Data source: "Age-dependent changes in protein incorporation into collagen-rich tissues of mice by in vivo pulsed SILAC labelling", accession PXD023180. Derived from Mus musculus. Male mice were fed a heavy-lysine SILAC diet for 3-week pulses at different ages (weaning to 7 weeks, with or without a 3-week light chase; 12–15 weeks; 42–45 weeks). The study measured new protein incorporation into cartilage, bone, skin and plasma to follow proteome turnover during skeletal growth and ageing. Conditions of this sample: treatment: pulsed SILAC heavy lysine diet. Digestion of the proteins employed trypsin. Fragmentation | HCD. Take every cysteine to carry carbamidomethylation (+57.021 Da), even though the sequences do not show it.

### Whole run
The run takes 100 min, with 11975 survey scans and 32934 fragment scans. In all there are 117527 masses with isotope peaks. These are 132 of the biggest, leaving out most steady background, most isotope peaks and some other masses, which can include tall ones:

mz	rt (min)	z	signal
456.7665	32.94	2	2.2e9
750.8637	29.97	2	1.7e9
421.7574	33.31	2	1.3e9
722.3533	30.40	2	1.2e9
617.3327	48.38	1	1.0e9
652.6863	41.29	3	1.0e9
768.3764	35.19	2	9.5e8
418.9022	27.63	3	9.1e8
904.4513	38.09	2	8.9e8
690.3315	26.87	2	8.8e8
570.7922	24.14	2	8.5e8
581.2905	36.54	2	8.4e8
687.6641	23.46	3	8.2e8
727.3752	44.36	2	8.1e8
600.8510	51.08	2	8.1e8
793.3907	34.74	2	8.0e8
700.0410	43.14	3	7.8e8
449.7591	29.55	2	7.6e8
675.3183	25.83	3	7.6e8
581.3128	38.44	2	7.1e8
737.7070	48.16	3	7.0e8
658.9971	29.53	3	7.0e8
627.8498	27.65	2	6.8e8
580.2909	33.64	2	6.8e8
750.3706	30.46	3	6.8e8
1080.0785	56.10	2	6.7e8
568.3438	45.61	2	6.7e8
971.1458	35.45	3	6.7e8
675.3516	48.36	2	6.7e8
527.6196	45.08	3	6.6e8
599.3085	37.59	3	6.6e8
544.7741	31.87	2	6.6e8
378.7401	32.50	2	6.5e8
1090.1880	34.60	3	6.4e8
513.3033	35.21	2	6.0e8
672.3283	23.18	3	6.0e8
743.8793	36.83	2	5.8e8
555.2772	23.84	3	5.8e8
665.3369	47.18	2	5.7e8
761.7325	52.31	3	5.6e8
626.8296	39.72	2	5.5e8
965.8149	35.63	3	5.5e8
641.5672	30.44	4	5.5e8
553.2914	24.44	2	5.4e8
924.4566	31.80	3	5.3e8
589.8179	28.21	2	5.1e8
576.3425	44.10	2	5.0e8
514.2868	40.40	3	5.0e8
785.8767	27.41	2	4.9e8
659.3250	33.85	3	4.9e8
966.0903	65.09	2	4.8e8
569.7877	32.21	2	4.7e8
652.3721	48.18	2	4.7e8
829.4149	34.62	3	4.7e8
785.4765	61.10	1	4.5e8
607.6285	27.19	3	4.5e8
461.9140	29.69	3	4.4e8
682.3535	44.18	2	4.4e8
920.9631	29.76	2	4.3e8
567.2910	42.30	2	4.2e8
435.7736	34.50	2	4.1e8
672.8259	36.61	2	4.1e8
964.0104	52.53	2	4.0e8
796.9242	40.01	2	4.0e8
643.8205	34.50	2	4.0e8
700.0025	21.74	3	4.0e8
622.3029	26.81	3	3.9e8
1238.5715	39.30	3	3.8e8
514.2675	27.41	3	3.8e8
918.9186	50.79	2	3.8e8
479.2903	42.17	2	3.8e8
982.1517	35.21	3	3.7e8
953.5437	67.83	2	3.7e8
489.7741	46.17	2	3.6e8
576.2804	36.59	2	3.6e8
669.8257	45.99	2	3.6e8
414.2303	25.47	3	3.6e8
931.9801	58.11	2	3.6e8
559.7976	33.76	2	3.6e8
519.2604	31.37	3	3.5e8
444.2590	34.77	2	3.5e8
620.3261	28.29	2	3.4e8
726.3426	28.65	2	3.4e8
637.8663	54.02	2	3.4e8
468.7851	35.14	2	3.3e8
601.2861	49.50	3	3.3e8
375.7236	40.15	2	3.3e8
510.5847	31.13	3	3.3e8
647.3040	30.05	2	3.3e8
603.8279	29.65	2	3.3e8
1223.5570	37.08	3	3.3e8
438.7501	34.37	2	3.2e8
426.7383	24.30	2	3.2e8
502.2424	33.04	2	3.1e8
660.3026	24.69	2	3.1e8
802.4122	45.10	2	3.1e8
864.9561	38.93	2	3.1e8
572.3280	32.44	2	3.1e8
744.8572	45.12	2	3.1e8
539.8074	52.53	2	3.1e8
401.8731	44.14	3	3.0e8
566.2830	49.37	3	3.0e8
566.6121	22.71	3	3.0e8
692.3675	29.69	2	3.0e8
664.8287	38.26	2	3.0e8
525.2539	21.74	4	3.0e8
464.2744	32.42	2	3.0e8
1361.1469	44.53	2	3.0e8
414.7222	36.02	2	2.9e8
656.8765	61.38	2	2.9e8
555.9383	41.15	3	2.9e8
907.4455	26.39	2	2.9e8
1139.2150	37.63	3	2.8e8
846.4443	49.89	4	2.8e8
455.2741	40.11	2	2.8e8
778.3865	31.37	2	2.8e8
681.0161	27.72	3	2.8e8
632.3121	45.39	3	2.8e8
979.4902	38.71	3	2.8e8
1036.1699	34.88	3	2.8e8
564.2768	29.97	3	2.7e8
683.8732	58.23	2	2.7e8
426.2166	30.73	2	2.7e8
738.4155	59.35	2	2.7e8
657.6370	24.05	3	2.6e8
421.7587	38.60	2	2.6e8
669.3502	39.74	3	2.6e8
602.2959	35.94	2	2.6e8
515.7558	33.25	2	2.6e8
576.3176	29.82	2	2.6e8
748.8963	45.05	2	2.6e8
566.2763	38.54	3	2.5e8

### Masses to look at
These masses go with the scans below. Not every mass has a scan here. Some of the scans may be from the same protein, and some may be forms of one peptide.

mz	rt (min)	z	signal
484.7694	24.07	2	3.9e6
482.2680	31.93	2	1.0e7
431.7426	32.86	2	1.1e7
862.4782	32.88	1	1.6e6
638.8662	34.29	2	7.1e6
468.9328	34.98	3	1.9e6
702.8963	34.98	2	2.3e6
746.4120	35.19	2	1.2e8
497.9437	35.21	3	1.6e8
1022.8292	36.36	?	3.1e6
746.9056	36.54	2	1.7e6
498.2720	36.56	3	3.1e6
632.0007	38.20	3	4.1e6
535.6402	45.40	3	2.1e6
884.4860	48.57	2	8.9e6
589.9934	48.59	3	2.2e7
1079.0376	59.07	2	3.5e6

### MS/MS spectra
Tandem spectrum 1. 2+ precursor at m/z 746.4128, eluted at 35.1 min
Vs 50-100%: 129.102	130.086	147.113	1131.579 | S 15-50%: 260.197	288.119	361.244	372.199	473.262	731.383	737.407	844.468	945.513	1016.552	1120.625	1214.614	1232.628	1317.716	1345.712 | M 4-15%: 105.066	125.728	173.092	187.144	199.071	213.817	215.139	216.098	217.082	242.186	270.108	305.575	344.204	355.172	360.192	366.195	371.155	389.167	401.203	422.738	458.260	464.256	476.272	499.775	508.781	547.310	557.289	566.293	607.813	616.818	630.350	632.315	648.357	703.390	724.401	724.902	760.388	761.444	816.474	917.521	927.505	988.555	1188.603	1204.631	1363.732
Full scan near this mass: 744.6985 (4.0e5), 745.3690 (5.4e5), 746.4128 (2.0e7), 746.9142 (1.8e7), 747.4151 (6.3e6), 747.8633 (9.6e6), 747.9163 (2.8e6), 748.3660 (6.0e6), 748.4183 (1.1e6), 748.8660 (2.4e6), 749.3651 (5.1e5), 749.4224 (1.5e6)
Peak annotations: [(129.10, "y1-H2O"), (130.09, "y1-NH3"), (147.11, "y1"), (173.09, "int TA"), (187.14, "int LT-CO"), (199.07, "b2-NH3"), (215.14, "int LT"), (216.10, "b2"), (217.08, "int DT"), (242.19, "y2-H2O"), (260.20, "y2"), (270.11, "int TAD-H2O"), (288.12, "int TAD"), (344.20, "a3"), (355.17, "b3-NH3"), (360.19, "int PYV"), (361.24, "y3"), (366.20, "b6++"), (372.20, "b3"), (389.17, "int TADT"), (401.20, "int LTAD"), (422.74, "b7++"), (458.26, "y4-H2O"), (464.26, "b8-H2O++"), (473.26, "b8++"), (476.27, "y4"), (499.78, "b9-H2O++"), (508.78, "b9++"), (547.31, "y5"), (557.29, "b10-H2O++"), (566.29, "b10++"), (607.81, "b11-H2O++"), (616.82, "b11++"), (630.35, "y6-H2O"), (632.32, "b5"), (648.36, "y6"), (703.39, "a6"), (731.38, "b6"), (737.41, "precursor-H2O++"), (761.44, "y7"), (816.47, "a7"), (844.47, "b7"), (917.52, "a8"), (927.51, "b8-H2O"), (945.51, "b8"), (988.56, "a9"), (1016.55, "b9"), (1120.63, "y10"), (1131.58, "b10"), (1204.63, "a11"), (1214.61, "b11-H2O"), (1232.63, "b11"), (1317.72, "a12"), (1345.71, "b12")]
Peptide candidates:
1) SQRPYVLTADTLK [99%]
From: Collagen alpha-3(VI) chain (Col6a3, E9PWQ3)

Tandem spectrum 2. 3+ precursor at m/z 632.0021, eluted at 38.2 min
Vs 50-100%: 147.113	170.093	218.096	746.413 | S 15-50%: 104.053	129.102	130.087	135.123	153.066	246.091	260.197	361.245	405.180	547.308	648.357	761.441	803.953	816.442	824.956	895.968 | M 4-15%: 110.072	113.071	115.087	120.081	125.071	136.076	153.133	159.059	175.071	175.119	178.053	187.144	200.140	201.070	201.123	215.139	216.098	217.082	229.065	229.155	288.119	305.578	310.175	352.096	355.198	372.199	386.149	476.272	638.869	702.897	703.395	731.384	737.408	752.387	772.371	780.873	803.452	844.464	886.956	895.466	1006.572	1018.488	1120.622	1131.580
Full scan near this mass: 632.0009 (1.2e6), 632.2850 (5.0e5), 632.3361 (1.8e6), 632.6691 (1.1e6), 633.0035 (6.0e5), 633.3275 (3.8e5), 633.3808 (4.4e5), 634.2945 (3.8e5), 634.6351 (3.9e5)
Against scan 1, the neutral mass is about 402.17 Da heavier. Shared peaks include scan 1's y1, y2, y3, y4, y5, y6, y7 and y10.
Peak annotations: [(104.05, "immonium M"), (129.10, "y1-H2O"), (130.09, "y1-NH3"), (136.08, "immonium Y"), (147.11, "y1"), (187.14, "int LT-CO"), (215.14, "int LT"), (216.10, "int SQ"), (217.08, "int DT"), (218.10, "a2"), (229.07, "b2-NH3"), (246.09, "b2"), (260.20, "y2"), (288.12, "int TAD"), (361.25, "y3"), (372.20, "int SQR"), (386.15, "b3-NH3"), (476.27, "y4"), (547.31, "y5"), (638.87, "y11++"), (648.36, "y6"), (702.90, "y12++"), (703.40, "y12++ iso1"), (737.41, "y13-H2O++"), (746.41, "y13++"), (761.44, "y7"), (816.44, "y14-NH3++"), (824.96, "y14++"), (1120.62, "y10")]
Peptide candidates:
1) NMR(+0.98)SQRPYVLTADTLK [90%]
From: Collagen alpha-3(VI) chain (Col6a3, E9PWQ3)

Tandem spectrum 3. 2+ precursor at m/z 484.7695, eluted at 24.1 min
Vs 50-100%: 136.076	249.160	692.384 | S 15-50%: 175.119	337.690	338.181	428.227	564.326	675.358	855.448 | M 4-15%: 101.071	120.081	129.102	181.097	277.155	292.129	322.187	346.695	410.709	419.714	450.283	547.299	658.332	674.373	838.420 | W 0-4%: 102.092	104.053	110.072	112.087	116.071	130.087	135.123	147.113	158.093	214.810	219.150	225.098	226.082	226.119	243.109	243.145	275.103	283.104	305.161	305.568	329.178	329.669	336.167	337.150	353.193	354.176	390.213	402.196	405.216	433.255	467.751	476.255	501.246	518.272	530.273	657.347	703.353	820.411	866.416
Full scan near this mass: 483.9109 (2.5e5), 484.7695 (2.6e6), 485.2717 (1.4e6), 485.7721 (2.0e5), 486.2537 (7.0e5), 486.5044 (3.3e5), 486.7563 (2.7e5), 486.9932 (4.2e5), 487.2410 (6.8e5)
Peak annotations: [(101.07, "immonium Q"), (112.09, "immonium R-NH3"), (120.08, "immonium F"), (136.08, "immonium Y"), (158.09, "y1-NH3"), (175.12, "y1"), (243.11, "int QN"), (243.15, "int NK"), (249.16, "a2"), (277.16, "b2"), (292.13, "int YQ"), (305.16, "y2-NH3"), (322.19, "y2"), (338.18, "y5-NH3++"), (346.70, "y5++"), (390.21, "int NKF"), (405.22, "b3"), (419.71, "y6-NH3++"), (428.23, "y6++"), (433.26, "y3-NH3"), (450.28, "y3"), (476.26, "precursor-NH3++"), (501.25, "b4-H2O"), (518.27, "int QNKF"), (547.30, "y4-NH3"), (564.33, "y4"), (675.36, "y5-NH3"), (692.38, "y5"), (838.42, "y6-NH3"), (855.45, "y6")]
Peptide candidates:
1) LYQNKFR [99%]
From: Collagen alpha-3(VI) chain (Col6a3, E9PWQ3)

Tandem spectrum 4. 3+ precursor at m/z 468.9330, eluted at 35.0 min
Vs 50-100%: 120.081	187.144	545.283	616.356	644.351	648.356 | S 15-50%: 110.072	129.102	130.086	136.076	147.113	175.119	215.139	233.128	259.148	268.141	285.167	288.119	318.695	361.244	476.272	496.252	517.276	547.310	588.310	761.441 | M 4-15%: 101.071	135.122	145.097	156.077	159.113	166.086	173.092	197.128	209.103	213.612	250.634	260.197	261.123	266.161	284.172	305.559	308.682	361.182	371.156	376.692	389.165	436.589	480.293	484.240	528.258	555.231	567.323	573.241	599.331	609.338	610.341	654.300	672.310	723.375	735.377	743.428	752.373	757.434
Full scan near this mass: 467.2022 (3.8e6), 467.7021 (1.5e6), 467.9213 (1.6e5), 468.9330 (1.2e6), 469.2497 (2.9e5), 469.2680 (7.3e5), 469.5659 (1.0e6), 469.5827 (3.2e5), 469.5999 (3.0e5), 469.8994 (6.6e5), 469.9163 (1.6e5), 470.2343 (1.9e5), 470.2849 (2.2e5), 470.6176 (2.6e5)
Against scan 1, this peptide measures about 87.03 Da lighter. Shared peaks include that scan's y1, y2, y3, y4, y5, y6 and y7. Moved by the same mass: scan 1's b3 to 285.17 (b2 here), b5 to 545.28 (b4 here), b6 to 644.35 (b5 here), b7 to 757.43 (b6 here).
Peak annotations: [(101.07, "a1"), (129.10, "y1-H2O"), (130.09, "y1-NH3"), (136.08, "immonium Y"), (147.11, "y1"), (260.20, "y2"), (268.14, "b2-NH3"), (285.17, "b2"), (288.12, "int TAD"), (361.24, "y3"), (389.17, "int TADT"), (476.27, "y4"), (528.26, "b4-NH3"), (545.28, "b4"), (547.31, "y5"), (616.36, "a5"), (644.35, "b5"), (648.36, "y6"), (743.43, "y7-H2O"), (757.43, "b6"), (761.44, "y7")]
Peptide candidates:
1) QRPYVLTADTLK [99%]
From: Collagen alpha-3(VI) chain (Col6a3, E9PWQ3)

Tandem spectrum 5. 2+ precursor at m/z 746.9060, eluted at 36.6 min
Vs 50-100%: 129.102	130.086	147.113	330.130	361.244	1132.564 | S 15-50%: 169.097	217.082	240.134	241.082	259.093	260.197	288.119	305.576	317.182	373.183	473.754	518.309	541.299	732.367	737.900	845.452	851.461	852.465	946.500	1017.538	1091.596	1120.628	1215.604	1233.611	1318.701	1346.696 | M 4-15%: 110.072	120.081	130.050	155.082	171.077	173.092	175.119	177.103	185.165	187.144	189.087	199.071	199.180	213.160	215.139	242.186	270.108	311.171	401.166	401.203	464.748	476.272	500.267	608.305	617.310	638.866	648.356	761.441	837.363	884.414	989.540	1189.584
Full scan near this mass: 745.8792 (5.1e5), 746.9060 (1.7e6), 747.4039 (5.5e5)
Compared with scan 1, the neutral mass is about 0.99 Da heavier. The peaks in common include that scan's y1, y2, y3, y4, y6, y7 and y10. Moved by the same mass: scan 1's b2 to 217.08, b3 to 373.18, b6 to 732.37, b7 to 845.45, b8 to 946.50.
Peak annotations: [(129.10, "y1-H2O"), (130.09, "y1-NH3"), (147.11, "y1"), (155.08, "int TA-H2O"), (173.09, "int TA"), (185.17, "int VL-CO"), (187.14, "int LT-CO"), (189.09, "a2"), (199.07, "b2-H2O"), (213.16, "int VL"), (215.14, "int LT"), (217.08, "b2"), (242.19, "y2-H2O"), (260.20, "y2"), (270.11, "int TAD-H2O"), (288.12, "int TAD"), (361.24, "y3"), (373.18, "b3"), (401.20, "int LTAD"), (464.75, "b8-H2O++"), (473.75, "b8++"), (476.27, "y4"), (500.27, "b9-H2O++"), (608.31, "b11-H2O++"), (617.31, "b11++"), (638.87, "y11++"), (648.36, "y6"), (732.37, "b6"), (737.90, "precursor-H2O++"), (761.44, "y7"), (845.45, "b7"), (946.50, "b8"), (989.54, "a9"), (1017.54, "b9"), (1120.63, "y10"), (1132.56, "b10"), (1215.60, "b11-H2O"), (1233.61, "b11"), (1318.70, "a12"), (1346.70, "b12")]
Peptide candidates:
1) SQ(+0.98)RPYVLTADTLK [95%]
From: Collagen alpha-3(VI) chain (Col6a3, E9PWQ3)

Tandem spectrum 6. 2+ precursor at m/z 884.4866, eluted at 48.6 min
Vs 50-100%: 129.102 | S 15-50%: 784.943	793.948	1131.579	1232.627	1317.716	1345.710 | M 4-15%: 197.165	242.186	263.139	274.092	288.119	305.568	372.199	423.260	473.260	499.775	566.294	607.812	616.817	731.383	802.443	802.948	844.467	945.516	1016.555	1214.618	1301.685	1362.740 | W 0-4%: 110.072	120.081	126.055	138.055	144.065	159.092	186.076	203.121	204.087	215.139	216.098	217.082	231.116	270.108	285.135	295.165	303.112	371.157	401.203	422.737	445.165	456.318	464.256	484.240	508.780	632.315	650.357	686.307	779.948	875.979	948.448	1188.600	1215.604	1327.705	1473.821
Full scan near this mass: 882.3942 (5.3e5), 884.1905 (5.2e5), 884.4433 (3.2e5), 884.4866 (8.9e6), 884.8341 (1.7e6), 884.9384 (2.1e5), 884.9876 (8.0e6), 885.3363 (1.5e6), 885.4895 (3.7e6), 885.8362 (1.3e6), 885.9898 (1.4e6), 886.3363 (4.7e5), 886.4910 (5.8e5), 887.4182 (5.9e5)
Compared with scan 1, this peptide measures about 276.15 Da heavier. The peaks in common include that scan's b8++, b9, b9++, b10, b10++, b11, b11++ and b12. Moved by the same mass: that scan's y1 to 423.26 (y3 here).
Peak annotations: [(215.14, "int LT"), (216.10, "b2"), (217.08, "int DT"), (242.19, "int LK"), (263.14, "int YV"), (270.11, "int TAD-H2O"), (288.12, "int TAD"), (295.17, "y2"), (372.20, "b3"), (401.20, "int LTAD"), (422.74, "b7++"), (423.26, "y3"), (456.32, "int TLKL"), (464.26, "b8-H2O++"), (473.26, "b8++"), (499.78, "b9-H2O++"), (508.78, "b9++"), (566.29, "b10++"), (607.81, "b11-H2O++"), (616.82, "b11++"), (632.32, "b5"), (650.36, "y11++"), (731.38, "b6"), (784.94, "b14-H2O++"), (793.95, "b14++"), (844.47, "b7"), (875.98, "precursor-NH3++"), (945.52, "b8"), (1016.56, "b9"), (1131.58, "b10"), (1214.62, "b11-H2O"), (1215.60, "b11-NH3"), (1232.63, "b11"), (1317.72, "a12"), (1327.71, "b12-H2O"), (1345.71, "b12")]
Peptide candidates:
1) SQRPYVLTADTLKLY [99%]
From: Collagen alpha-3(VI) chain (Col6a3, E9PWQ3)

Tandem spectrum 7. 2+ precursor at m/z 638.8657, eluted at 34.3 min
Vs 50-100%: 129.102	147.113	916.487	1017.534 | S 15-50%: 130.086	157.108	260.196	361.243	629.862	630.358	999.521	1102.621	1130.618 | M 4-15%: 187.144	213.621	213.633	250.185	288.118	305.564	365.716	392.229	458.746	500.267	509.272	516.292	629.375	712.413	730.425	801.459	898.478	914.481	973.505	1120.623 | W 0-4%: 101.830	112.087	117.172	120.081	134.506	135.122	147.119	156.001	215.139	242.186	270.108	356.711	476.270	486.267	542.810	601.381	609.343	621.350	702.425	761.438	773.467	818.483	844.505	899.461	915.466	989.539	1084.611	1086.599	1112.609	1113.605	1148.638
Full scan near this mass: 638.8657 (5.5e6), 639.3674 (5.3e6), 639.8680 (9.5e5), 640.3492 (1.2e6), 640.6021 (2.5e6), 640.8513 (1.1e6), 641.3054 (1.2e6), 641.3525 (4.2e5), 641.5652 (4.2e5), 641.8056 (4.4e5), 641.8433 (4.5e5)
Relative to scan 4, this peptide measures about 128.06 Da lighter. Shared peaks include scan 4's y1, y2, y3, y4 and y7. Shifted by that mass: that scan's b5 to 516.29 (b4 here), b6 to 629.38 (b5 here).
Peak annotations: [(112.09, "immonium R-NH3"), (129.10, "y1-H2O"), (130.09, "y1-NH3"), (147.11, "y1"), (187.14, "int LT-CO"), (215.14, "int LT"), (242.19, "y2-H2O"), (260.20, "y2"), (270.11, "int TAD-H2O"), (288.12, "int TAD"), (356.71, "b6-H2O++"), (361.24, "y3"), (365.72, "b6++"), (392.23, "b7-H2O++"), (458.75, "b8++"), (476.27, "y4"), (500.27, "b9-H2O++"), (509.27, "b9++"), (516.29, "b4"), (601.38, "a5"), (629.38, "b5"), (629.86, "precursor-H2O++"), (630.36, "precursor-NH3++"), (702.43, "a6"), (712.41, "b6-H2O"), (730.43, "b6"), (761.44, "y7"), (773.47, "a7"), (801.46, "b7"), (898.48, "b8-H2O"), (899.46, "b8-NH3"), (916.49, "b8"), (989.54, "a9"), (999.52, "b9-H2O"), (1017.53, "b9"), (1102.62, "y10-H2O"), (1112.61, "b10-H2O"), (1113.61, "b10-H2O iso1"), (1120.62, "y10"), (1130.62, "b10")]
Peptide candidates:
1) RPYVLTADTLK [99%]
From: Collagen alpha-3(VI) chain (Col6a3, E9PWQ3)

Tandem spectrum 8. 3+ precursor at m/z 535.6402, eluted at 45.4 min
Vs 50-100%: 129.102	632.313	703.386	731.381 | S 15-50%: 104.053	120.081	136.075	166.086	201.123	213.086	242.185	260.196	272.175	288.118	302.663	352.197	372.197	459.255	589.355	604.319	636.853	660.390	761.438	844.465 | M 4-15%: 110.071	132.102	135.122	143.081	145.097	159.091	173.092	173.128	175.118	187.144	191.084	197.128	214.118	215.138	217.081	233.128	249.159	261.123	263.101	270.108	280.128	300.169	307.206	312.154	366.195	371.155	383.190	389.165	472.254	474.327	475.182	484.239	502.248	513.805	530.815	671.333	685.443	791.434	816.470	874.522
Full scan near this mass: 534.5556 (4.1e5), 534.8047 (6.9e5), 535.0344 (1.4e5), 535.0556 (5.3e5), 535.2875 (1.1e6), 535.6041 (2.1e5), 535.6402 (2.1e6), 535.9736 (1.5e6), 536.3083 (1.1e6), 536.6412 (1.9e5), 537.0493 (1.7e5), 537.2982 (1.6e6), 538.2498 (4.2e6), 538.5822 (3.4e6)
Compared with scan 1, this peptide measures about 113.09 Da heavier. Shared peaks include scan 1's b3, b5, b6, b6++ and b7. Shifted by that mass: that scan's y1 to 260.20 (y2 here), y3 to 474.33 (y4 here), y4 to 589.36 (y5 here), y5 to 660.39 (y6 here), y6 to 761.44 (y7 here).
Peak annotations: [(132.10, "y1"), (136.08, "immonium Y"), (187.14, "y3++"), (242.19, "y2-H2O"), (260.20, "y2"), (270.11, "int TAD-H2O"), (288.12, "int TAD"), (366.20, "b6++"), (372.20, "b3"), (389.17, "int TADT"), (474.33, "y4"), (589.36, "y5"), (604.32, "a5"), (632.31, "b5"), (660.39, "y6"), (703.39, "a6"), (731.38, "b6"), (761.44, "y7"), (816.47, "a7"), (844.47, "b7"), (874.52, "y8")]
Peptide candidates:
1) SQRPYVLTADTLKL [99%]
From: Collagen alpha-3(VI) chain (Col6a3, E9PWQ3)

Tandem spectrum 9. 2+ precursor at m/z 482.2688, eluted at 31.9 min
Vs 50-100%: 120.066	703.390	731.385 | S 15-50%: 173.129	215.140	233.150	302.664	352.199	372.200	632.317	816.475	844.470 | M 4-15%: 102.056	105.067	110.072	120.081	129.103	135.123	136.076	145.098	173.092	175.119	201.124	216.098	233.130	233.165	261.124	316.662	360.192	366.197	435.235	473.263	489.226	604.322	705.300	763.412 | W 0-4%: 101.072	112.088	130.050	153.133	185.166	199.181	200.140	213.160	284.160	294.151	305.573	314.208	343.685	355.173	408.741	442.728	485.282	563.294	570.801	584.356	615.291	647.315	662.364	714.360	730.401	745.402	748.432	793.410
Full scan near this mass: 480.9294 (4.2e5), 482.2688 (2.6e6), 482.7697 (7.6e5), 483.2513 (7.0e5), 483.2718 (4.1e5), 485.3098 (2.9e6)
Relative to scan 1, this peptide measures about 528.29 Da lighter. The peaks in common include that scan's b2, b3, b5, b6, b6++ and b7. Shifted by that mass: that scan's y6 to 120.07 (y1 here), y7 to 233.15 (y2 here).
Peak annotations: [(101.07, "immonium Q"), (102.06, "y1-H2O"), (112.09, "immonium R-NH3"), (120.07, "y1"), (136.08, "immonium Y"), (185.17, "int VL-CO"), (213.16, "int VL"), (215.14, "y2-H2O"), (216.10, "b2"), (233.13, "int PY-CO"), (233.15, "y2"), (261.12, "int PY"), (314.21, "y3-H2O"), (316.66, "b5++"), (355.17, "b3-NH3"), (360.19, "int PYV"), (366.20, "b6++"), (372.20, "b3"), (473.26, "precursor-H2O++"), (604.32, "a5"), (615.29, "b5-NH3"), (632.32, "b5"), (703.39, "a6"), (714.36, "b6-NH3"), (731.39, "b6"), (748.43, "y6"), (816.48, "a7"), (844.47, "b7")]
Peptide candidates:
1) SQRPYVLT [98%]
From: Collagen alpha-3(VI) chain (Col6a3, E9PWQ3)

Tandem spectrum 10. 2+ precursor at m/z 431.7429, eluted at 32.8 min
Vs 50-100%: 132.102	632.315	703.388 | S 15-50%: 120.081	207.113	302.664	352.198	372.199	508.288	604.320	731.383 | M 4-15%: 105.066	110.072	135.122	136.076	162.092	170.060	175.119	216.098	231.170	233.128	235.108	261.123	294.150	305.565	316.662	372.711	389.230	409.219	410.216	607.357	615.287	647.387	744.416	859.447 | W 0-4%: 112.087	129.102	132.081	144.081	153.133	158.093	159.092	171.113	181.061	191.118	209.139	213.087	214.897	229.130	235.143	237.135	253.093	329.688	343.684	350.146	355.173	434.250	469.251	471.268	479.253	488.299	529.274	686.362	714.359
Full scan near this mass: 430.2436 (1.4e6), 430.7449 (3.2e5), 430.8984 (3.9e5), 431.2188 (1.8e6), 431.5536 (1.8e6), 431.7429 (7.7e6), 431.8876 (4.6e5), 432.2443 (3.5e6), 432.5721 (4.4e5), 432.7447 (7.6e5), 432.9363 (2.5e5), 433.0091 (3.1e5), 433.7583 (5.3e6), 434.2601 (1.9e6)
Compared with scan 9, this peptide measures about 101.05 Da lighter. The peaks in common include that scan's b2, b3, b5, b5++ and b6. Shifted by that mass: that scan's y2 to 132.10 (y1 here), y6 to 647.39 (y5 here).
Peak annotations: [(112.09, "immonium R-NH3"), (132.10, "y1"), (136.08, "immonium Y"), (216.10, "b2"), (231.17, "y2"), (316.66, "b5++"), (355.17, "b3-NH3"), (372.20, "b3"), (469.25, "b4"), (604.32, "a5"), (615.29, "b5-NH3"), (632.32, "b5"), (647.39, "y5"), (703.39, "a6"), (714.36, "b6-NH3"), (731.38, "b6")]
Peptide candidates:
1) SQRPYVL [95%]
From: Collagen alpha-3(VI) chain (Col6a3, E9PWQ3)

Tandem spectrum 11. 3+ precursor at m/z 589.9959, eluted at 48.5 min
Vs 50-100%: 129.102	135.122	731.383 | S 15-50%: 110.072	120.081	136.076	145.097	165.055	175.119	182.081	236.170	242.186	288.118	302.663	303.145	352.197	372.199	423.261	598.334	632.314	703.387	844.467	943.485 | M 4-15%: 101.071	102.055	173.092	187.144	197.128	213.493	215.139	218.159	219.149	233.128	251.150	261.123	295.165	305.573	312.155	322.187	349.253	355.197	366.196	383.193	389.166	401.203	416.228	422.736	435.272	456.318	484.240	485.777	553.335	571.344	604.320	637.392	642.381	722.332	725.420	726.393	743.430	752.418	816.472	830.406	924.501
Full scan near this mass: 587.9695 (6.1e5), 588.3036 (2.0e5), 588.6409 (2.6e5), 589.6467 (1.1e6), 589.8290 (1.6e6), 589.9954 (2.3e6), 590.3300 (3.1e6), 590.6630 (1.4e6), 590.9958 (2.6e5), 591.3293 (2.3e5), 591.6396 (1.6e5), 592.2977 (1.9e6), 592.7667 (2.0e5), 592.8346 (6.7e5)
The same neutral mass as scan 6, at another charge and at about the same time. The peaks in common include that scan's b3, b5, b6, b7, b7++, y2 and y3.
Peak annotations: [(101.07, "immonium Q"), (136.08, "immonium Y"), (182.08, "y1"), (288.12, "int TAD"), (295.17, "y2"), (366.20, "b6++"), (372.20, "b3"), (389.17, "int TADT"), (401.20, "int LTAD"), (422.74, "b7++"), (423.26, "y3"), (456.32, "int TLKL"), (604.32, "a5"), (632.31, "b5"), (637.39, "y5"), (703.39, "a6"), (731.38, "b6"), (752.42, "y6"), (816.47, "a7"), (844.47, "b7"), (924.50, "y8")]
Peptide candidates:
1) SQRPYVLTADTLKLY [99%]
From: Collagen alpha-3(VI) chain (Col6a3, E9PWQ3)

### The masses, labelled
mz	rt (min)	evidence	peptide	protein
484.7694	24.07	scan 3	LYQNKFR	Col6a3
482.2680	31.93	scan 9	SQRPYVLT	Col6a3
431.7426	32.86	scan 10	SQRPYVL	Col6a3
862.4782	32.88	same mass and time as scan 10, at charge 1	SQRPYVL	Col6a3
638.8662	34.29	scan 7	RPYVLTADTLK	Col6a3
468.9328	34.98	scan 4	QRPYVLTADTLK	Col6a3
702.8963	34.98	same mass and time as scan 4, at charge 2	QRPYVLTADTLK	Col6a3
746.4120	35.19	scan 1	SQRPYVLTADTLK	Col6a3
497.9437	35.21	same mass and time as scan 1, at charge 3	SQRPYVLTADTLK	Col6a3
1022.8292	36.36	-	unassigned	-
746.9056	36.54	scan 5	SQ(+0.98)RPYVLTADTLK	Col6a3
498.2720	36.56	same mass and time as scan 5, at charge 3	SQ(+0.98)RPYVLTADTLK	Col6a3
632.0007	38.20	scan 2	NMR(+0.98)SQRPYVLTADTLK	Col6a3
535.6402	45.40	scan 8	SQRPYVLTADTLKL	Col6a3
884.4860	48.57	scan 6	SQRPYVLTADTLKLY	Col6a3
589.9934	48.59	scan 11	SQRPYVLTADTLKLY	Col6a3
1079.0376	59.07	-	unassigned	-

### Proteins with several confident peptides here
- Scans 1, 2, 3, 4, 5, 6, 7, 8, 9, 10 and 11: 9 peptides of Collagen alpha-3(VI) chain (Col6a3, E9PWQ3). These scans cover residues 1913-1935 of its 3284 residues.